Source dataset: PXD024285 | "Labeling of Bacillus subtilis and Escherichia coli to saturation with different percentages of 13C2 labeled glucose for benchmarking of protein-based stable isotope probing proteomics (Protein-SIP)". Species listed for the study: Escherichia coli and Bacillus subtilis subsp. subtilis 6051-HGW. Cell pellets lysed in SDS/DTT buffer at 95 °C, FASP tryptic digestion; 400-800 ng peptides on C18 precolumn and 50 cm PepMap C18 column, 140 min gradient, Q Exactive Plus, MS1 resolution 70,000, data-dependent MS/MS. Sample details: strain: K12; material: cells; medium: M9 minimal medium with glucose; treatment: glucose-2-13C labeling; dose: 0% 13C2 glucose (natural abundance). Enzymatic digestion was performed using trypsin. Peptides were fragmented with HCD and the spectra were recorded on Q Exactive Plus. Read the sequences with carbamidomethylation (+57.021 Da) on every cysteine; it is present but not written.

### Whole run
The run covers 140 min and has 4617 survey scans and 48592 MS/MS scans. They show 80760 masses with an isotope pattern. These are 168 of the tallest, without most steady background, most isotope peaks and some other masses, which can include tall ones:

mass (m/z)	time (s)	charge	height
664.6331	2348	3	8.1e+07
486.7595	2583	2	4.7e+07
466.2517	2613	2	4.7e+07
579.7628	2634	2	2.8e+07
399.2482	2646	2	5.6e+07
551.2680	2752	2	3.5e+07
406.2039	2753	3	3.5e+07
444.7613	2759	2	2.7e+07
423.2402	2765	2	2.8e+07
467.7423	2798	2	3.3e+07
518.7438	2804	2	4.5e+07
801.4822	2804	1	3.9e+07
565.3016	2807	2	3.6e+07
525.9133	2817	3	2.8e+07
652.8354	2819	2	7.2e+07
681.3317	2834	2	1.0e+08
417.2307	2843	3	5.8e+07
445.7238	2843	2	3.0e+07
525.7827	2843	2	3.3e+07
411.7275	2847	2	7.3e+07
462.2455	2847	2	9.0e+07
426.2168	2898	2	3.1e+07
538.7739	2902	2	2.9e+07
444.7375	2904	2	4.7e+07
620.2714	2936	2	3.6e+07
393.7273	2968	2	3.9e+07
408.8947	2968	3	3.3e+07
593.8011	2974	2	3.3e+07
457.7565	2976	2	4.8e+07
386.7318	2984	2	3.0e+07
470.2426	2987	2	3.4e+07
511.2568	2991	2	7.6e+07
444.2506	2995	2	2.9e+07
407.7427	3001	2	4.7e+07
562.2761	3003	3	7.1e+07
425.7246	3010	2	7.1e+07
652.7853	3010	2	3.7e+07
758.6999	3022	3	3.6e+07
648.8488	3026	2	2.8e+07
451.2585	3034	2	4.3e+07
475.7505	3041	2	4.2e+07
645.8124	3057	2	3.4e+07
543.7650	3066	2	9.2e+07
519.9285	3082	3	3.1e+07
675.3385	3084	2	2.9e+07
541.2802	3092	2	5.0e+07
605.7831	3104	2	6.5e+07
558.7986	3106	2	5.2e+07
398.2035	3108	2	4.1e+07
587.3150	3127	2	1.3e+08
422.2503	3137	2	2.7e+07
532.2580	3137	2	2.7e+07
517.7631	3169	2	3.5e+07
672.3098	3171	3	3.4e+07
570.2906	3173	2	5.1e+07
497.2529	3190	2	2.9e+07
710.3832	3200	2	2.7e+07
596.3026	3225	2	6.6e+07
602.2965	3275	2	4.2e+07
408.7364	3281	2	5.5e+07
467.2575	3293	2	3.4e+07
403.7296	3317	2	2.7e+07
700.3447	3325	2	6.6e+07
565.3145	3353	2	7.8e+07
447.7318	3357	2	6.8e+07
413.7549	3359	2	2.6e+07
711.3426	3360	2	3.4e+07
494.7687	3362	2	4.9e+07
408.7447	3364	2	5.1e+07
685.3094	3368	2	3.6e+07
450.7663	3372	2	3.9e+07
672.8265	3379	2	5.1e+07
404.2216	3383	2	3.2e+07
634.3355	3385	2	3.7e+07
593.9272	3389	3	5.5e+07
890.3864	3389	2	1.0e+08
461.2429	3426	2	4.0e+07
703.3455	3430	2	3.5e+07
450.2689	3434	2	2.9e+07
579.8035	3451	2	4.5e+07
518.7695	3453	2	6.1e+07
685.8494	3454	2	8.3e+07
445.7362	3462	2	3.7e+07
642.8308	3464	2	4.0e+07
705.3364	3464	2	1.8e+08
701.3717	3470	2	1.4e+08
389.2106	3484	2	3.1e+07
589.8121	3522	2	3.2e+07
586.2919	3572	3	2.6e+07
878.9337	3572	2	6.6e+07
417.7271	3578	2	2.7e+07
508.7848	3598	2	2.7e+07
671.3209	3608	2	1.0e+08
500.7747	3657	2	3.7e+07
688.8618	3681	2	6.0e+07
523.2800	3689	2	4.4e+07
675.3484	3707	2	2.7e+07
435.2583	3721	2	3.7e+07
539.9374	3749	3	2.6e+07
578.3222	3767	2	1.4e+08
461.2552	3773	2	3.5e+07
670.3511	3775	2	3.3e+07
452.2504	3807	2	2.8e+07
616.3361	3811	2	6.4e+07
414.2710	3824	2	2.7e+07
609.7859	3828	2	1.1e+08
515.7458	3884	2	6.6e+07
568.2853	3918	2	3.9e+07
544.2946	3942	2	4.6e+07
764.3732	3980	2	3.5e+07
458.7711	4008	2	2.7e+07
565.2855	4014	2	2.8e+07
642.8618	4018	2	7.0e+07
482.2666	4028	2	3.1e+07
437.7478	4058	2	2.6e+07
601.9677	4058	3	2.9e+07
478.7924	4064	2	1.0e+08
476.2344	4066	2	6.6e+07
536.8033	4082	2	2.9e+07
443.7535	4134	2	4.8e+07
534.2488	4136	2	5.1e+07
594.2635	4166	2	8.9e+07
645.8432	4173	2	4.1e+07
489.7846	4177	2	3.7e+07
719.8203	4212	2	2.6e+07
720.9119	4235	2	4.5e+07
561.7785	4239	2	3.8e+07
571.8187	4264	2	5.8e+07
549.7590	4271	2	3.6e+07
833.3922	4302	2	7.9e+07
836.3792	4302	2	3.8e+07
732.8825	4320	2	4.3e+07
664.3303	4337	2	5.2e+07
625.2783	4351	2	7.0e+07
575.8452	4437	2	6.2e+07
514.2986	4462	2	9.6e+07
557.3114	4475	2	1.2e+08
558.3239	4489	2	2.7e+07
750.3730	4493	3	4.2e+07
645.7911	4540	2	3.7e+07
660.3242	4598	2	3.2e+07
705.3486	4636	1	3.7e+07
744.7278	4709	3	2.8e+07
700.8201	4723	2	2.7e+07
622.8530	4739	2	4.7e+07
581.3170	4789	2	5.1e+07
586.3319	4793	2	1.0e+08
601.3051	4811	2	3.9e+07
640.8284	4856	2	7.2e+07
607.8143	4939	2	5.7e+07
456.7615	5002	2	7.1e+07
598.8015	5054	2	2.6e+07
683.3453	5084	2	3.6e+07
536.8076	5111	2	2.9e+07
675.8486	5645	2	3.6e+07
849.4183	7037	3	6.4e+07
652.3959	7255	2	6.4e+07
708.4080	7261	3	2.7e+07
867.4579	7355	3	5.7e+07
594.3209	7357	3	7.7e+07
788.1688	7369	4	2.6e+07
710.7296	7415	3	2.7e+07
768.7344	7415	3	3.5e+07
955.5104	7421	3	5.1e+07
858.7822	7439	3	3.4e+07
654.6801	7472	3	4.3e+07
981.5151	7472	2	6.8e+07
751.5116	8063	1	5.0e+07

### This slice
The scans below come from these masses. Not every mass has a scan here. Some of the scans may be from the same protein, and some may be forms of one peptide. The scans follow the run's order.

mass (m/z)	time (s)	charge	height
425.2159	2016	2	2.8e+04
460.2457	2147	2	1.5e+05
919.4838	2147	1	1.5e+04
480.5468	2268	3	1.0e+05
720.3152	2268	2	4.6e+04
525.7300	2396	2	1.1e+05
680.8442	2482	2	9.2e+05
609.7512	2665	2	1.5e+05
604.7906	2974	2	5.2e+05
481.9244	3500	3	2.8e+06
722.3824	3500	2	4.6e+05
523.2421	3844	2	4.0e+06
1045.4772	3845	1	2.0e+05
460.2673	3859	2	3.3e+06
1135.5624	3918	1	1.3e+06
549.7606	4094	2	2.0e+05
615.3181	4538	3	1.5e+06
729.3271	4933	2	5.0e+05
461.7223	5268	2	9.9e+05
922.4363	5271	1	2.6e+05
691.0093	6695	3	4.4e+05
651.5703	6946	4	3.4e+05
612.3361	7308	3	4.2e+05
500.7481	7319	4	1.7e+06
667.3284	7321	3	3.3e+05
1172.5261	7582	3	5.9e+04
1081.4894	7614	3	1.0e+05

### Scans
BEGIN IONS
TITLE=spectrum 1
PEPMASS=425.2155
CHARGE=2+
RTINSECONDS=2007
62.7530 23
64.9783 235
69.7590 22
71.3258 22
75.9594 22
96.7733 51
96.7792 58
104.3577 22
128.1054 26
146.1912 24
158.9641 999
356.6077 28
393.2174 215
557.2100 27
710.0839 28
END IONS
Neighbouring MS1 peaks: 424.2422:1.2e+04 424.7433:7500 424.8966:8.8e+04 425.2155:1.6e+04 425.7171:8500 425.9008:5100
Candidate: unidentified

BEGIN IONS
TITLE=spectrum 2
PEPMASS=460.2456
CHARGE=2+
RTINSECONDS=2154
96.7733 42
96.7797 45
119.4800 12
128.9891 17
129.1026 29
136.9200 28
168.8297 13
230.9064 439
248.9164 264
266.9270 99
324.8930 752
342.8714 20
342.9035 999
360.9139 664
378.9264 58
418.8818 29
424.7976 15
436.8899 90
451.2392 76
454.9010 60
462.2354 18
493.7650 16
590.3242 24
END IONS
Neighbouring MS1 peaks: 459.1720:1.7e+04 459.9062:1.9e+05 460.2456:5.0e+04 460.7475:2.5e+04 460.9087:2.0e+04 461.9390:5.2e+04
Candidate: ESIKDTAR
ID confidence: 0.90
From: Ornithine carbamoyltransferase (argI, Q8XCB8) (or a close relative)
Fragment annotation:
parent-H2O 2+	451.2392
y4	462.2354
y5	590.3242

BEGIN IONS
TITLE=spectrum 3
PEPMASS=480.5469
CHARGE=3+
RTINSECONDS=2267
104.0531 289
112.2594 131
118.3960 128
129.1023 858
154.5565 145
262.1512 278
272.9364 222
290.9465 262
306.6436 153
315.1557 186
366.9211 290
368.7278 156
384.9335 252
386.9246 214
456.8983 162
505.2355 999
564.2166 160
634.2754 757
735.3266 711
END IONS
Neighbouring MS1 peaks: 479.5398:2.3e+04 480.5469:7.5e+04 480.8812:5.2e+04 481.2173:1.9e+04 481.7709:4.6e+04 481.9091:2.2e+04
Candidate: MKQEGMTENESR
ID confidence: 0.90
From: HTH-type transcriptional regulator RpiR (rpiR, P0ACS7)
Fragment annotation:
M immonium	104.0531
y2	262.1512
y4	505.2355
y5	634.2754
y6	735.3266

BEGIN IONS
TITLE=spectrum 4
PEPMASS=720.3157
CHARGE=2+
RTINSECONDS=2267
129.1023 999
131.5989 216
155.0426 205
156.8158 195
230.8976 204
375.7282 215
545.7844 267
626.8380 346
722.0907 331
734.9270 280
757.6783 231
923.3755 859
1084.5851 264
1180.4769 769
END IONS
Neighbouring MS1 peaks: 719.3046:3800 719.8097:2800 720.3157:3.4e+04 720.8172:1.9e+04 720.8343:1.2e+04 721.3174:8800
Candidate: MKQEGMTENESR
ID confidence: 0.60
From: HTH-type transcriptional regulator RpiR (rpiR, P0ACS7), if the peptide is right
Fragment annotation:
y8	923.3755
y10	1180.4769

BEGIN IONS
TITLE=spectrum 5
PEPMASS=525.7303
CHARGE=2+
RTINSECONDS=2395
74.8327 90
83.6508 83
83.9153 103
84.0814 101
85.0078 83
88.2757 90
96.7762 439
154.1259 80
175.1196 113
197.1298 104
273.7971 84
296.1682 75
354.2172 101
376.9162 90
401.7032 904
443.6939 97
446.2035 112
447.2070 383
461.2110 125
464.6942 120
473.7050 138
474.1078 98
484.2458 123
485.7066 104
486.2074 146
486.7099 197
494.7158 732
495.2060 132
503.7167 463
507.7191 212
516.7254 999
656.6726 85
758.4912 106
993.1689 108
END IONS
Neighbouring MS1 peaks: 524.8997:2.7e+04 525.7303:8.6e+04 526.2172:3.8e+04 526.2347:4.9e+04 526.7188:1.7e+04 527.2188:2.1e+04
Candidate: unknown

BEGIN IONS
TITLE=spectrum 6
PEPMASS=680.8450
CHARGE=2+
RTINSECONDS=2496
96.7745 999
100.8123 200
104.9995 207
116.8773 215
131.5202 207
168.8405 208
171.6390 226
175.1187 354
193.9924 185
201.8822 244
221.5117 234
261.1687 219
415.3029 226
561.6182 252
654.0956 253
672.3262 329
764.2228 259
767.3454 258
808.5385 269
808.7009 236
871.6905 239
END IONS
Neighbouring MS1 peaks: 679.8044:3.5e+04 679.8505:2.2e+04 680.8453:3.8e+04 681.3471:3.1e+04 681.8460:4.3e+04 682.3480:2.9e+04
Candidate: unassigned

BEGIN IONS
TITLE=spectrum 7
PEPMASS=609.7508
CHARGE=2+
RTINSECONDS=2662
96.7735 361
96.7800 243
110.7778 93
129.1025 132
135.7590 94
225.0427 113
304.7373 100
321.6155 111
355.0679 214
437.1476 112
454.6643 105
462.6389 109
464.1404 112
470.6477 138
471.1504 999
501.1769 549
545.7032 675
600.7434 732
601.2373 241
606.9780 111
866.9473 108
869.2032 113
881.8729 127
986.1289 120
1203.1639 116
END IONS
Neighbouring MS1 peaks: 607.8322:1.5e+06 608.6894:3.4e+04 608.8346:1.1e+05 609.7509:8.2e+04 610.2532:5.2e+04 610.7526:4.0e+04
Candidate: no reliable match

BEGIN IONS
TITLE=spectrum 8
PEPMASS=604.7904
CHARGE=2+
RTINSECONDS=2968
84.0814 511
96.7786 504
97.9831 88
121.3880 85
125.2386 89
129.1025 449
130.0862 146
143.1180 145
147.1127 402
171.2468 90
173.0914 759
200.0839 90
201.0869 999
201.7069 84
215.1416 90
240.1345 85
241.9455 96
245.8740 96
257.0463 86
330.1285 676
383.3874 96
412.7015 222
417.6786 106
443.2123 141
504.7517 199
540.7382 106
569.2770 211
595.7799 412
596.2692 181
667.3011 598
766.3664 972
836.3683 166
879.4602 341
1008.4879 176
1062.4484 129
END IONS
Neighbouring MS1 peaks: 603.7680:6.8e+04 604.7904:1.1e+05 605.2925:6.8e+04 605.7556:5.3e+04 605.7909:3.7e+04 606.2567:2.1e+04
Candidate: no confident match

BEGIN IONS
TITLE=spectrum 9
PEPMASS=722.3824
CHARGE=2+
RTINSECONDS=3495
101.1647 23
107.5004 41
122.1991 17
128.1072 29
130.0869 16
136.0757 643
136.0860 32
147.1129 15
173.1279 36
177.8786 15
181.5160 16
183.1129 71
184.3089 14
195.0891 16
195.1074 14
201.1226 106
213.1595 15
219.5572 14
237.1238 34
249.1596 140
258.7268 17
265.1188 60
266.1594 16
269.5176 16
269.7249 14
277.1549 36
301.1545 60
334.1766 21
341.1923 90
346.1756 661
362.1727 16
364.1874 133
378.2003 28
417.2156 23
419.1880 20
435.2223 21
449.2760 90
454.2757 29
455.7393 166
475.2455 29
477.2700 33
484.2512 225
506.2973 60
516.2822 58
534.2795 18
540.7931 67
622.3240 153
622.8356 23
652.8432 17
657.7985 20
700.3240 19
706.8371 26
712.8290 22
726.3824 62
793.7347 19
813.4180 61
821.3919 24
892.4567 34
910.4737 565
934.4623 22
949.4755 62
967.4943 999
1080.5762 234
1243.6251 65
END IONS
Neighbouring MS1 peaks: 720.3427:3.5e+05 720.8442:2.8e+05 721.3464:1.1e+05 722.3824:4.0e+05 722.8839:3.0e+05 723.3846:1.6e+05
Candidate: VTYLGPSGSQIGHK
ID confidence: 0.99
From: Ornithine carbamoyltransferase (argI, Q8XCB8) (or a close relative)
Fragment annotation:
y1-NH3	130.0869
Y immonium	136.0757
y1	147.1129
a2	173.1279
b2-H2O	183.1129
internal GH	195.0891
b2	201.1226
internal TY-CO	237.1238
internal YL-CO	249.1596
internal TY	265.1188
y2-H2O	266.1594
internal YL	277.1549
internal YLG	334.1766
y3	341.1923
b3-H2O	346.1756
b3	364.1874
internal TYL	378.2003
internal TYLG	435.2223
a4	449.2760
y4	454.2757
y9 2+	455.7393
y10-H2O 2+	475.2455
b4	477.2700
y10 2+	484.2512
b5-H2O	516.2822
y11 2+	540.7931
y12 2+	622.3240
y7	726.3824
y8	813.4180
y9-H2O	892.4567
y9	910.4737
y10-H2O	949.4755
y10	967.4943
y11	1080.5762

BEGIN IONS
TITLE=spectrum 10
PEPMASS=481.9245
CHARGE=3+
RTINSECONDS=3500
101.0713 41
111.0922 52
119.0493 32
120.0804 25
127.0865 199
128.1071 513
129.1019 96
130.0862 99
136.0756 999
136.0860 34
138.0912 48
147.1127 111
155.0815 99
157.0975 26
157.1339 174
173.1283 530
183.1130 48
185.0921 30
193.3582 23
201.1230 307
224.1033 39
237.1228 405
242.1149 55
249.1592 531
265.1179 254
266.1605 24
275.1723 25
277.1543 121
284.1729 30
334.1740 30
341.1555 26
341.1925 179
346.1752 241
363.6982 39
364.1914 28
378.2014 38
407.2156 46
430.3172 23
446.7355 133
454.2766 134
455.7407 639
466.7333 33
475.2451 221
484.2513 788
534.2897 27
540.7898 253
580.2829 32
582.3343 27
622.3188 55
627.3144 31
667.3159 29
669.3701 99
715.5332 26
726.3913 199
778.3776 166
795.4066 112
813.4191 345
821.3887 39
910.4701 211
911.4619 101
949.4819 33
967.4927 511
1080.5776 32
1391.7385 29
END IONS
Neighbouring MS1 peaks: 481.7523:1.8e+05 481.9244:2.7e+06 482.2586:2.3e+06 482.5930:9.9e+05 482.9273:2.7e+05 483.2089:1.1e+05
The same neutral mass as scan 9, in a different charge state and at about the same time. Recurring here: that scan's y8, y9, y9 2+, y10, y10 2+, y11, y11 2+ and y12 2+.
Candidate: VTYLGPSGSQIGHK
ID confidence: 0.99
From: Ornithine carbamoyltransferase (argI, Q8XCB8) (or a close relative)
Fragment annotation:
Q immonium	101.0713
internal GP-CO	127.0865
y1-H2O	129.1019
y1-NH3	130.0862
Y immonium	136.0756
y1	147.1127
internal GP	155.0815
internal PS-CO	157.0975
a2	173.1283
b2-H2O	183.1130
internal PS	185.0921
b2	201.1230
internal GPS-H2O	224.1033
internal TY-CO	237.1228
internal GPS	242.1149
internal YL-CO	249.1592
internal TY	265.1179
y2-H2O	266.1605
internal YL	277.1543
y2	284.1729
internal YLG	334.1740
y3	341.1925
b3-H2O	346.1752
y7 2+	363.6982
internal TYL	378.2014
y8 2+	407.2156
y9-H2O 2+	446.7355
y4	454.2766
y9 2+	455.7407
y10-H2O 2+	475.2451
y10 2+	484.2513
b5	534.2897
y11 2+	540.7898
y5	582.3343
y12 2+	622.3188
y6	669.3701
y7	726.3913
y8-H2O	795.4066
y8	813.4191
y9	910.4701
y10-H2O	949.4819
y10	967.4927
y11	1080.5776

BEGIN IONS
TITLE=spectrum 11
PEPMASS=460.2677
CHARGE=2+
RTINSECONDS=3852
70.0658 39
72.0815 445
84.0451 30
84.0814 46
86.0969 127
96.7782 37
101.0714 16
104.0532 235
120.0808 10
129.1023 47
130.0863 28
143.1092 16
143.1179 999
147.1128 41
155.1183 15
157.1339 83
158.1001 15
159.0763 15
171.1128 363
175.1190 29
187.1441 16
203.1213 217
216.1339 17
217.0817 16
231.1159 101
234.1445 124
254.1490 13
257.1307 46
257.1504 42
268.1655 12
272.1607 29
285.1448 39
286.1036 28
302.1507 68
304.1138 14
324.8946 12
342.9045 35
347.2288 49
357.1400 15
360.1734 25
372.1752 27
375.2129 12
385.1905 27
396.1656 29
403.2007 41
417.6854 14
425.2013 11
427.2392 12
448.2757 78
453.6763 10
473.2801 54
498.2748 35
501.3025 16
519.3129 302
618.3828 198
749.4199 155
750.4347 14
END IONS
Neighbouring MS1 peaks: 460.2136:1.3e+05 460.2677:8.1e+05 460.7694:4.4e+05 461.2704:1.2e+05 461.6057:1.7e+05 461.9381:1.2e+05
Candidate: AVMVATLSK
ID confidence: 0.99
From: Ornithine carbamoyltransferase (argI, Q8XCB8)
Fragment annotation:
V immonium	72.0815
K-NH3 immonium	84.0814
L/I immonium	86.0969
M immonium	104.0532
y1-H2O	129.1023
y1-NH3	130.0863
a2	143.1179
y1	147.1128
b2	171.1128
internal VM-CO	203.1213
y2-H2O	216.1339
internal VM	231.1159
y2	234.1445
internal VAT-H2O	254.1490
internal VAT	272.1607
b3	302.1507
y3	347.2288
y7 2+	375.2129
internal MVAT	403.2007
y4	448.2757
y5-H2O	501.3025
y5	519.3129
y6	618.3828
y7	749.4199

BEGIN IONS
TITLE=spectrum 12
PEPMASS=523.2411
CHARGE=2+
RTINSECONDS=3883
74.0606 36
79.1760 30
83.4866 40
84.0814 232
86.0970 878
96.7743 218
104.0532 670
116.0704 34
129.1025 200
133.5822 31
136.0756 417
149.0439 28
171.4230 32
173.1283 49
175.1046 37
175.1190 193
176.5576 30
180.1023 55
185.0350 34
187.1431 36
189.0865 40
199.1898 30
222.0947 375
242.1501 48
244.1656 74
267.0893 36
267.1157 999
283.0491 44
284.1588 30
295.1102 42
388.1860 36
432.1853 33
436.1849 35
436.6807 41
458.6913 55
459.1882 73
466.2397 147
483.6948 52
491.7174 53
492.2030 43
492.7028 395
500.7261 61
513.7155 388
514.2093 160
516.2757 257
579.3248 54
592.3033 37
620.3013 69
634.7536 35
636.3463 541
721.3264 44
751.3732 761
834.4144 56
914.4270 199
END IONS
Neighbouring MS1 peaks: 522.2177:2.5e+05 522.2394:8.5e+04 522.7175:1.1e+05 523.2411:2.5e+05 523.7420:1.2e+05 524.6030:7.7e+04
Candidate: MYDGIQYR
ID confidence: 0.99
From: Ornithine carbamoyltransferase (argI, Q8XCB8) (or a close relative)
Fragment annotation:
L/I immonium	86.0970
M immonium	104.0532
Y immonium	136.0756
y1	175.1190
internal IQ	242.1501
a2	267.1157
b2	295.1102
y3	466.2397
y4	579.3248
y5	636.3463
y6	751.3732

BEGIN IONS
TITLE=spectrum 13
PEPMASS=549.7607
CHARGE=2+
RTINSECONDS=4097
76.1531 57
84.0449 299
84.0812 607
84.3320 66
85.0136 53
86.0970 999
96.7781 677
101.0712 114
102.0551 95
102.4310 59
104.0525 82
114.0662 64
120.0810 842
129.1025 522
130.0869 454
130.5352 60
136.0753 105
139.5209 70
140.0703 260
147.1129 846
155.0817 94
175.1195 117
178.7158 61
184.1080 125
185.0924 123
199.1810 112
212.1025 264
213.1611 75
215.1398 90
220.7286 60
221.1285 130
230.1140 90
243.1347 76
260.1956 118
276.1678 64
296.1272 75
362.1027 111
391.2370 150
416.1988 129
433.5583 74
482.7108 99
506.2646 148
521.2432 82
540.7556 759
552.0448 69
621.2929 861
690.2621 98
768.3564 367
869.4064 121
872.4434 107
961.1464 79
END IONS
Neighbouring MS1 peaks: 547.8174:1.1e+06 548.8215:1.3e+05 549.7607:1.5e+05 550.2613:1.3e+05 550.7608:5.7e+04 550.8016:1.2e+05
Candidate: QTTFN(+0.98)DMIK
ID confidence: 0.99
From: Purine nucleoside phosphorylase DeoD-type (deoD, P0ABP9)
Fragment annotation:
Q-NH3 immonium	84.0449
K-NH3 immonium	84.0812
L/I immonium	86.0970
a1	101.0712
M immonium	104.0525
F immonium	120.0810
y1-H2O	129.1025
y1-NH3	130.0869
y1	147.1129
b2-H2O	212.1025
b2	230.1140
y2	260.1956
internal N(+0.98)DM	362.1027
y3	391.2370
y4	506.2646
parent-H2O 2+	540.7556
y5	621.2929
y6	768.3564
y7	869.4064

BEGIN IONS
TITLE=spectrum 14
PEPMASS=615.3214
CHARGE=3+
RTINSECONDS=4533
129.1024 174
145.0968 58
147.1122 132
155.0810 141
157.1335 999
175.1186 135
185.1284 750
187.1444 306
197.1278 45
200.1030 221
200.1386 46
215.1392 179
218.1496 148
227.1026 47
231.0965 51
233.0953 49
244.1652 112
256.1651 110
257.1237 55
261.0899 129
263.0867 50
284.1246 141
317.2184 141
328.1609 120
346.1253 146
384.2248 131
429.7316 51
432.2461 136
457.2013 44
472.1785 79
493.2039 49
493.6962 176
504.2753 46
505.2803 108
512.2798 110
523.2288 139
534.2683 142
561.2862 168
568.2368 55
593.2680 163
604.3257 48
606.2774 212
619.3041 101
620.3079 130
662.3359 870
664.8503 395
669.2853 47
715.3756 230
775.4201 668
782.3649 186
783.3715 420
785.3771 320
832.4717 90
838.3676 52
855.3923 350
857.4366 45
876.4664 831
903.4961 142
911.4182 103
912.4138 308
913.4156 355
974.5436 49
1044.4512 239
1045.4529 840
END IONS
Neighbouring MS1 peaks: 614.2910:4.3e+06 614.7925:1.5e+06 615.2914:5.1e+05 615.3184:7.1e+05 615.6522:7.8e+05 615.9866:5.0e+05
Candidate: ALAQQN(+0.98)GGNITLTEDVAK
ID confidence: 0.70
Alternative assignments: ALAQQNGGN(+0.98)ITLTEDVAK (prob. 0.15)
From: Ornithine carbamoyltransferase (argI, Q8XCB8)
Fragment annotation for the first candidate:
y1-H2O	129.1024
y1	147.1122
a2	157.1335
b2	185.1284
internal IT-CO	187.1444
internal IT-H2O	197.1278
internal AQ	200.1030
y2-H2O	200.1386
internal IT	215.1392
y2	218.1496
internal TE	231.0965
b3	256.1651
internal QQ	257.1237
y3	317.2184
internal AQQ	328.1609
internal TED	346.1253
b4	384.2248
y8-H2O 2+	429.7316
y4	432.2461
b5	512.2798
y5	561.2862
y6	662.3359
y7	775.4201
b9-NH3	838.3676
b9	855.3923
y8	876.4664

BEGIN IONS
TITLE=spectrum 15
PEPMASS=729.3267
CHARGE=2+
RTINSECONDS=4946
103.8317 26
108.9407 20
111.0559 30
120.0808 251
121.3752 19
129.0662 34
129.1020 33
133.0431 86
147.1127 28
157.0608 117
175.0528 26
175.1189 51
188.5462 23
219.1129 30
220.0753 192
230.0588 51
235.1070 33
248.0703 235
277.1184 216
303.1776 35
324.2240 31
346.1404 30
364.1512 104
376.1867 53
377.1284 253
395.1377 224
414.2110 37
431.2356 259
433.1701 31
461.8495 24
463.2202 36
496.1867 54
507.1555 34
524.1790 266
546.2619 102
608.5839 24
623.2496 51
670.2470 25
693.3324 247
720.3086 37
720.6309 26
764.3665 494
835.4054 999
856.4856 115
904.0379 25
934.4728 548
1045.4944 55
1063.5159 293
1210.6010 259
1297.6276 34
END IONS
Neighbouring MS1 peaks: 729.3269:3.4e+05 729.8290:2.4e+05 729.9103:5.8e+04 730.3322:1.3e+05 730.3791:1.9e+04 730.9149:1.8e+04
Candidate: CSFEVAAFDQGAR
ID confidence: 0.99
From: a variant or close relative of Ornithine carbamoyltransferase (argI, Q8XCB8)
Fragment annotation:
F immonium	120.0808
internal GA	129.0662
a1	133.0431
y1	175.1189
internal AF	219.1129
a2	220.0753
b2-H2O	230.0588
internal SF	235.1070
b2	248.0703
internal FE	277.1184
y3	303.1776
internal SFE-H2O	346.1404
internal SFE	364.1512
internal FEV	376.1867
b3-H2O	377.1284
b3	395.1377
y4-NH3	414.2110
y4	431.2356
internal SFEV	463.2202
a4	496.1867
b4	524.1790
y5	546.2619
b5	623.2496
y6	693.3324
y7	764.3665
y8	835.4054
y9	934.4728
y10	1063.5159
y12	1297.6276

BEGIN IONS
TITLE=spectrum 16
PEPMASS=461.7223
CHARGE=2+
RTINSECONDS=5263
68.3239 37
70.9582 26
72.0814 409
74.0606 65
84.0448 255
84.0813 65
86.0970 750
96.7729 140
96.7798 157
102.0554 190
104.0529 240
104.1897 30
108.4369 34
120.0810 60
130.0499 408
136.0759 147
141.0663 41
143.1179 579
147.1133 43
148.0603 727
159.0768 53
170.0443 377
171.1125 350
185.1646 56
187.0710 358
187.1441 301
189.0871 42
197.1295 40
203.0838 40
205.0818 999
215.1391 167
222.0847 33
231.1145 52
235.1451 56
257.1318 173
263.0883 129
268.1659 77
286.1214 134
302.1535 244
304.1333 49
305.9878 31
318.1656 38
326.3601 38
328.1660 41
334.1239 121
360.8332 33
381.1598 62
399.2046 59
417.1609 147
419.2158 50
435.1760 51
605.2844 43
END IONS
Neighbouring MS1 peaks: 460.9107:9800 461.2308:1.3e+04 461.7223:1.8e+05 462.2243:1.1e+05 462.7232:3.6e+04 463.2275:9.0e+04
Candidate: AVMMATLGE
ID confidence: 0.99
From: a variant or close relative of Ornithine carbamoyltransferase (argI, Q8XCB8)
Fragment annotation:
V immonium	72.0814
T immonium	74.0606
E-H2O immonium	84.0448
L/I immonium	86.0970
E immonium	102.0554
M immonium	104.0529
y1-H2O	130.0499
a2	143.1179
y1	148.0603
b2	171.1125
y2-H2O	187.0710
internal TL-CO	187.1441
internal TL-H2O	197.1295
internal MA	203.0838
y2	205.0818
internal TL	215.1391
internal VM	231.1145
internal MM	263.0883
internal MAT-H2O	286.1214
b3	302.1535
internal MAT	304.1333
y3	318.1656
internal MMA	334.1239
y4	419.2158
internal MMAT	435.1760
b6	605.2844

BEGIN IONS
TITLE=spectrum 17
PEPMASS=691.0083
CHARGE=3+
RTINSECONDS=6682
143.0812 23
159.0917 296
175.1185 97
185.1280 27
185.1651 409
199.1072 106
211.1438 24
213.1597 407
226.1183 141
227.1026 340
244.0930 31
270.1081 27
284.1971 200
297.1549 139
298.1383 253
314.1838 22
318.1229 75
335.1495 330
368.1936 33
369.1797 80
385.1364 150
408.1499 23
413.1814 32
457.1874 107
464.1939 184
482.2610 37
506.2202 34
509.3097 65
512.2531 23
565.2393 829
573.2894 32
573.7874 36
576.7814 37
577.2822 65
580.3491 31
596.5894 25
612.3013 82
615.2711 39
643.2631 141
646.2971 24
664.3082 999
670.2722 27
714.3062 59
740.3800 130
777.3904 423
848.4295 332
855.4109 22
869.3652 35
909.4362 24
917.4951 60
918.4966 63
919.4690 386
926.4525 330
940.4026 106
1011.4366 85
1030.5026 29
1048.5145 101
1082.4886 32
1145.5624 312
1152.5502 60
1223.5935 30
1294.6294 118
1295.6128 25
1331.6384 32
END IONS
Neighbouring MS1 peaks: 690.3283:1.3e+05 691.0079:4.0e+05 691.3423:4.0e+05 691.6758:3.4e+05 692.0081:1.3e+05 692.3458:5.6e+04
Candidate: LVAPQACWPEAALVTECR
ID confidence: 0.99
From: Ornithine carbamoyltransferase (argI, Q8XCB8)
Fragment annotation:
internal AA	143.0812
W immonium	159.0917
y1	175.1185
internal AL	185.1280
a2	185.1651
internal PE-CO	199.1072
b2	213.1597
internal PQ	226.1183
internal PE	227.1026
b3	284.1971
internal APQ	297.1549
internal PEA	298.1383
y2-NH3	318.1229
y2	335.1495
internal APQA	368.1936
internal PEAA	369.1797
internal WPE	413.1814
internal PQAC	457.1874
y3	464.1939
internal PEAAL	482.2610
b5	509.3097
y4	565.2393
y10 2+	573.2894
y10 2+ M+1	573.7874
b6	580.3491
internal PQACW	643.2631
y5-H2O	646.2971
y5	664.3082
b7	740.3800
y6	777.3904
y7	848.4295
b8-NH3	909.4362
y8	919.4690
b8	926.4525
y9-H2O	1030.5026
y9	1048.5145
y10	1145.5624
b10	1152.5502
b11	1223.5935
b12	1294.6294
y11	1331.6384

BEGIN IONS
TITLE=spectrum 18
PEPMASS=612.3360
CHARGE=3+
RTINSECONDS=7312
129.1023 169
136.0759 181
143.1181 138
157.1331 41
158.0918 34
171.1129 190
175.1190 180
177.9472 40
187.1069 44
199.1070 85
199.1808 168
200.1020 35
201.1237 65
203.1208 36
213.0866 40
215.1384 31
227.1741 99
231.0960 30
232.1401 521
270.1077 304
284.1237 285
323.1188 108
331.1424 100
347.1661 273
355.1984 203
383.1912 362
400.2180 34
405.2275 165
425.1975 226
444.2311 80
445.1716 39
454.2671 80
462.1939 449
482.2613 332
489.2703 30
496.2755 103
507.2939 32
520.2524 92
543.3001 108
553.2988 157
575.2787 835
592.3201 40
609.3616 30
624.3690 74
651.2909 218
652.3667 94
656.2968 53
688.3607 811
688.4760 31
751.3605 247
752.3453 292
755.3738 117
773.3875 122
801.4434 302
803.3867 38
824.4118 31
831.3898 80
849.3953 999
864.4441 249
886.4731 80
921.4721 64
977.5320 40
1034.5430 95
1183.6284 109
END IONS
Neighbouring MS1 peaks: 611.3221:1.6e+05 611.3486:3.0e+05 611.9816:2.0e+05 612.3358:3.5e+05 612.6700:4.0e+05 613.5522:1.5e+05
Candidate: GLPADVVPGDILLLDDGR
ID confidence: 0.99
From: Pyruvate kinase II (pykA, P21599)
Fragment annotation:
a2	143.1181
y1-NH3	158.0918
b2	171.1129
y1	175.1190
internal IL-CO	199.1808
internal IL	227.1741
y2	232.1401
internal PGD	270.1077
internal PAD	284.1237
y3	347.1661
internal PADV	383.1912
y4-NH3	445.1716
y4	462.1939
internal PADVV	482.2613
internal PGDIL	496.2755
b6	553.2988
y5	575.2787
y11 2+	592.3201
internal PGDILL	609.3616
a7	624.3690
b7	652.3667
y6	688.3607
y7	801.4434
b10	921.4721
b11	1034.5430
y11	1183.6284

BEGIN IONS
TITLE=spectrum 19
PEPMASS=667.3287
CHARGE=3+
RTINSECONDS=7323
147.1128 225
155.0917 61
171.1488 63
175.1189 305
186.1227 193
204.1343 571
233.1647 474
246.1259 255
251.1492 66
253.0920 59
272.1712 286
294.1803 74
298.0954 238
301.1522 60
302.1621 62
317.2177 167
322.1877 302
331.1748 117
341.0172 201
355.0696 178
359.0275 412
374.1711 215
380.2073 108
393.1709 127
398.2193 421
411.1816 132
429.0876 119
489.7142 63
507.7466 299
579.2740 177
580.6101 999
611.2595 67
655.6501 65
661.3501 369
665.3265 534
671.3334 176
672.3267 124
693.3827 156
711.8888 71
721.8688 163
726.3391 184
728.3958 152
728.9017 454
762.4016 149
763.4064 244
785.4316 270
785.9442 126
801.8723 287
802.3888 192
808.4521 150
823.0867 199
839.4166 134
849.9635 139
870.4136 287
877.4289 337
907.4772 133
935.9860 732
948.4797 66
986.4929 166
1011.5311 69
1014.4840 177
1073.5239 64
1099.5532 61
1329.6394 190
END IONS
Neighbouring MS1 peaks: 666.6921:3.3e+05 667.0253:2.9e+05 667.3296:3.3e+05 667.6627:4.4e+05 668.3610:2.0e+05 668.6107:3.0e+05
Candidate: FLHCLPAFHDDQTTLGK
ID confidence: 0.99
From: Ornithine carbamoyltransferase (argI, Q8XCB8) (or a close relative)
Fragment annotation:
y1	147.1128
y2-H2O	186.1227
y2	204.1343
a2	233.1647
y3	317.2177
b3-H2O	380.2073
b3	398.2193
internal LHC	411.1816
y9 2+	507.7466
y15 3+	580.6101
y12 2+	665.3265
b5	671.3334
y13 2+	721.8688
y7	762.4016
b7	839.4166
y15 2+	870.4136
y8	877.4289
b8	986.4929
y9	1014.4840
y12	1329.6394

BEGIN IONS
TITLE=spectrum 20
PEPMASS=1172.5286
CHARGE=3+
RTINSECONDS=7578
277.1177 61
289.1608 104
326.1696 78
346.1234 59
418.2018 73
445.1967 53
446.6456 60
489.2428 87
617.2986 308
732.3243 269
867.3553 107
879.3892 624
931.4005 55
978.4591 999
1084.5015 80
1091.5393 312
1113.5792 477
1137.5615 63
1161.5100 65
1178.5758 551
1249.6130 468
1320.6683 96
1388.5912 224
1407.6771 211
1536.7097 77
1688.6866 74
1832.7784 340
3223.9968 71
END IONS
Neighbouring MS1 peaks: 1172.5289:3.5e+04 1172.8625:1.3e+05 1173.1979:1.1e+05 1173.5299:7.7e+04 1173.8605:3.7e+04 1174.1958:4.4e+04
Candidate: MAEEFGLHGGMEVTDEVFESAASIVFDQAENR
ID confidence: 0.99
From: Ornithine carbamoyltransferase (argI, Q8XCB8)
Fragment annotation:
internal EF	277.1177
y2	289.1608
internal TDE	346.1234
y3	418.2018
y4	489.2428
y5	617.2986
y6	732.3243
b16 2+	867.3553
y7	879.3892
y8	978.4591
y9	1091.5393
y10	1178.5758
y11	1249.6130
b13	1388.5912
y13	1407.6771
y14	1536.7097
b17	1832.7784

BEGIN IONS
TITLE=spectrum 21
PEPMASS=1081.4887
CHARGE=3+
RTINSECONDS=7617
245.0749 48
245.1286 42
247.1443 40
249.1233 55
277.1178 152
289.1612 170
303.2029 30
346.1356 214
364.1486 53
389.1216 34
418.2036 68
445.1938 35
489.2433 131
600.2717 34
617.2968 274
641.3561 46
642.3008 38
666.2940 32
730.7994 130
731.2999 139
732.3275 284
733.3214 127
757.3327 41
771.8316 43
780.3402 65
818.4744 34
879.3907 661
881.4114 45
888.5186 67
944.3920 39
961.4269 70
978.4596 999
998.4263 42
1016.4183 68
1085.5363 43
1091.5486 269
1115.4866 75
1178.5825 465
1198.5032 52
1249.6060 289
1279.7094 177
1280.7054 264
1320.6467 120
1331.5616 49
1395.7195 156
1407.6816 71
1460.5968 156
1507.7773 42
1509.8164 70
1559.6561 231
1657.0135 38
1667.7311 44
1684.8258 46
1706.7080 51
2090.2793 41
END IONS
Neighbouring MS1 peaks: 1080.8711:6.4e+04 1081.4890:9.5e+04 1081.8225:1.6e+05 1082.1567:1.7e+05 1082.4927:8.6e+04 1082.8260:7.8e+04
Candidate: EFDLHGGMEVTDEVFESAASIVFDQAENR
ID confidence: 0.99
From: a variant or close relative of Ornithine carbamoyltransferase (argI, Q8XCB8)
Fragment annotation:
internal DE	245.0749
y4 2+	245.1286
internal VF	247.1443
a2	249.1233
b2	277.1178
y2	289.1612
a3	364.1486
y3	418.2036
internal EVTD	445.1938
y4	489.2433
y5-NH3	600.2717
y5	617.2968
b5	642.3008
b12 2+	666.2940
b13 2+	730.7994
b13 2+ M+1	731.2999
y6	732.3275
b14 2+	780.3402
y7	879.3907
y8-NH3	961.4269
y8	978.4596
b9	1016.4183
y9	1091.5486
b10	1115.4866
y10	1178.5825
b11-H2O	1198.5032
y11	1249.6060
y12	1320.6467
b12	1331.5616
y13	1407.6816
b13	1460.5968
b14	1559.6561
b15	1706.7080

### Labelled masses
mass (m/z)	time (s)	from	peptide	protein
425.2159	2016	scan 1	unknown	-
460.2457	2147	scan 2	ESIKDTAR	argI (or a close relative)
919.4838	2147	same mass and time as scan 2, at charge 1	ESIKDTAR	argI (or a close relative)
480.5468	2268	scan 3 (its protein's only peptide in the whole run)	MKQEGMTENESR	rpiR (rests on one peptide)
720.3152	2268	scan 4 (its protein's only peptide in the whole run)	MKQEGMTENESR (uncertain)	rpiR, if the peptide is right (rests on one peptide)
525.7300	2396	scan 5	unknown	-
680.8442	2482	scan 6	unknown	-
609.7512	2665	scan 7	unknown	-
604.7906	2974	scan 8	unknown	-
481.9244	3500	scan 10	VTYLGPSGSQIGHK	argI (or a close relative)
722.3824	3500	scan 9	VTYLGPSGSQIGHK	argI (or a close relative)
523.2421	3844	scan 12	MYDGIQYR	argI (or a close relative)
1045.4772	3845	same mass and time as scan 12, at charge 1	MYDGIQYR	argI (or a close relative)
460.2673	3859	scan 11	AVMVATLSK	argI
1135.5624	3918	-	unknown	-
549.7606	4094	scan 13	QTTFN(+0.98)DMIK	deoD
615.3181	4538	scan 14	ALAQQN(+0.98)GGNITLTEDVAK (uncertain)	argI
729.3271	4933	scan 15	CSFEVAAFDQGAR	a variant or close relative of argI
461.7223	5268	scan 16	AVMMATLGE	a variant or close relative of argI
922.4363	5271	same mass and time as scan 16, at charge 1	AVMMATLGE	a variant or close relative of argI
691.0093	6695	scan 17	LVAPQACWPEAALVTECR	argI
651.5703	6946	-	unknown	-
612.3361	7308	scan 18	GLPADVVPGDILLLDDGR	pykA
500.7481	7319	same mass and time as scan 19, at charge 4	FLHCLPAFHDDQTTLGK	argI (or a close relative)
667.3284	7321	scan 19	FLHCLPAFHDDQTTLGK	argI (or a close relative)
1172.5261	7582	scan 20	MAEEFGLHGGMEVTDEVFESAASIVFDQAENR	argI
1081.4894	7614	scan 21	EFDLHGGMEVTDEVFESAASIVFDQAENR	a variant or close relative of argI

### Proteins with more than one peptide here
- Scans 2, 9, 10, 11, 12, 14, 15, 16, 17, 19, 20 and 21: 11 peptides of Ornithine carbamoyltransferase (argI, Q8XCB8) or of its close relatives.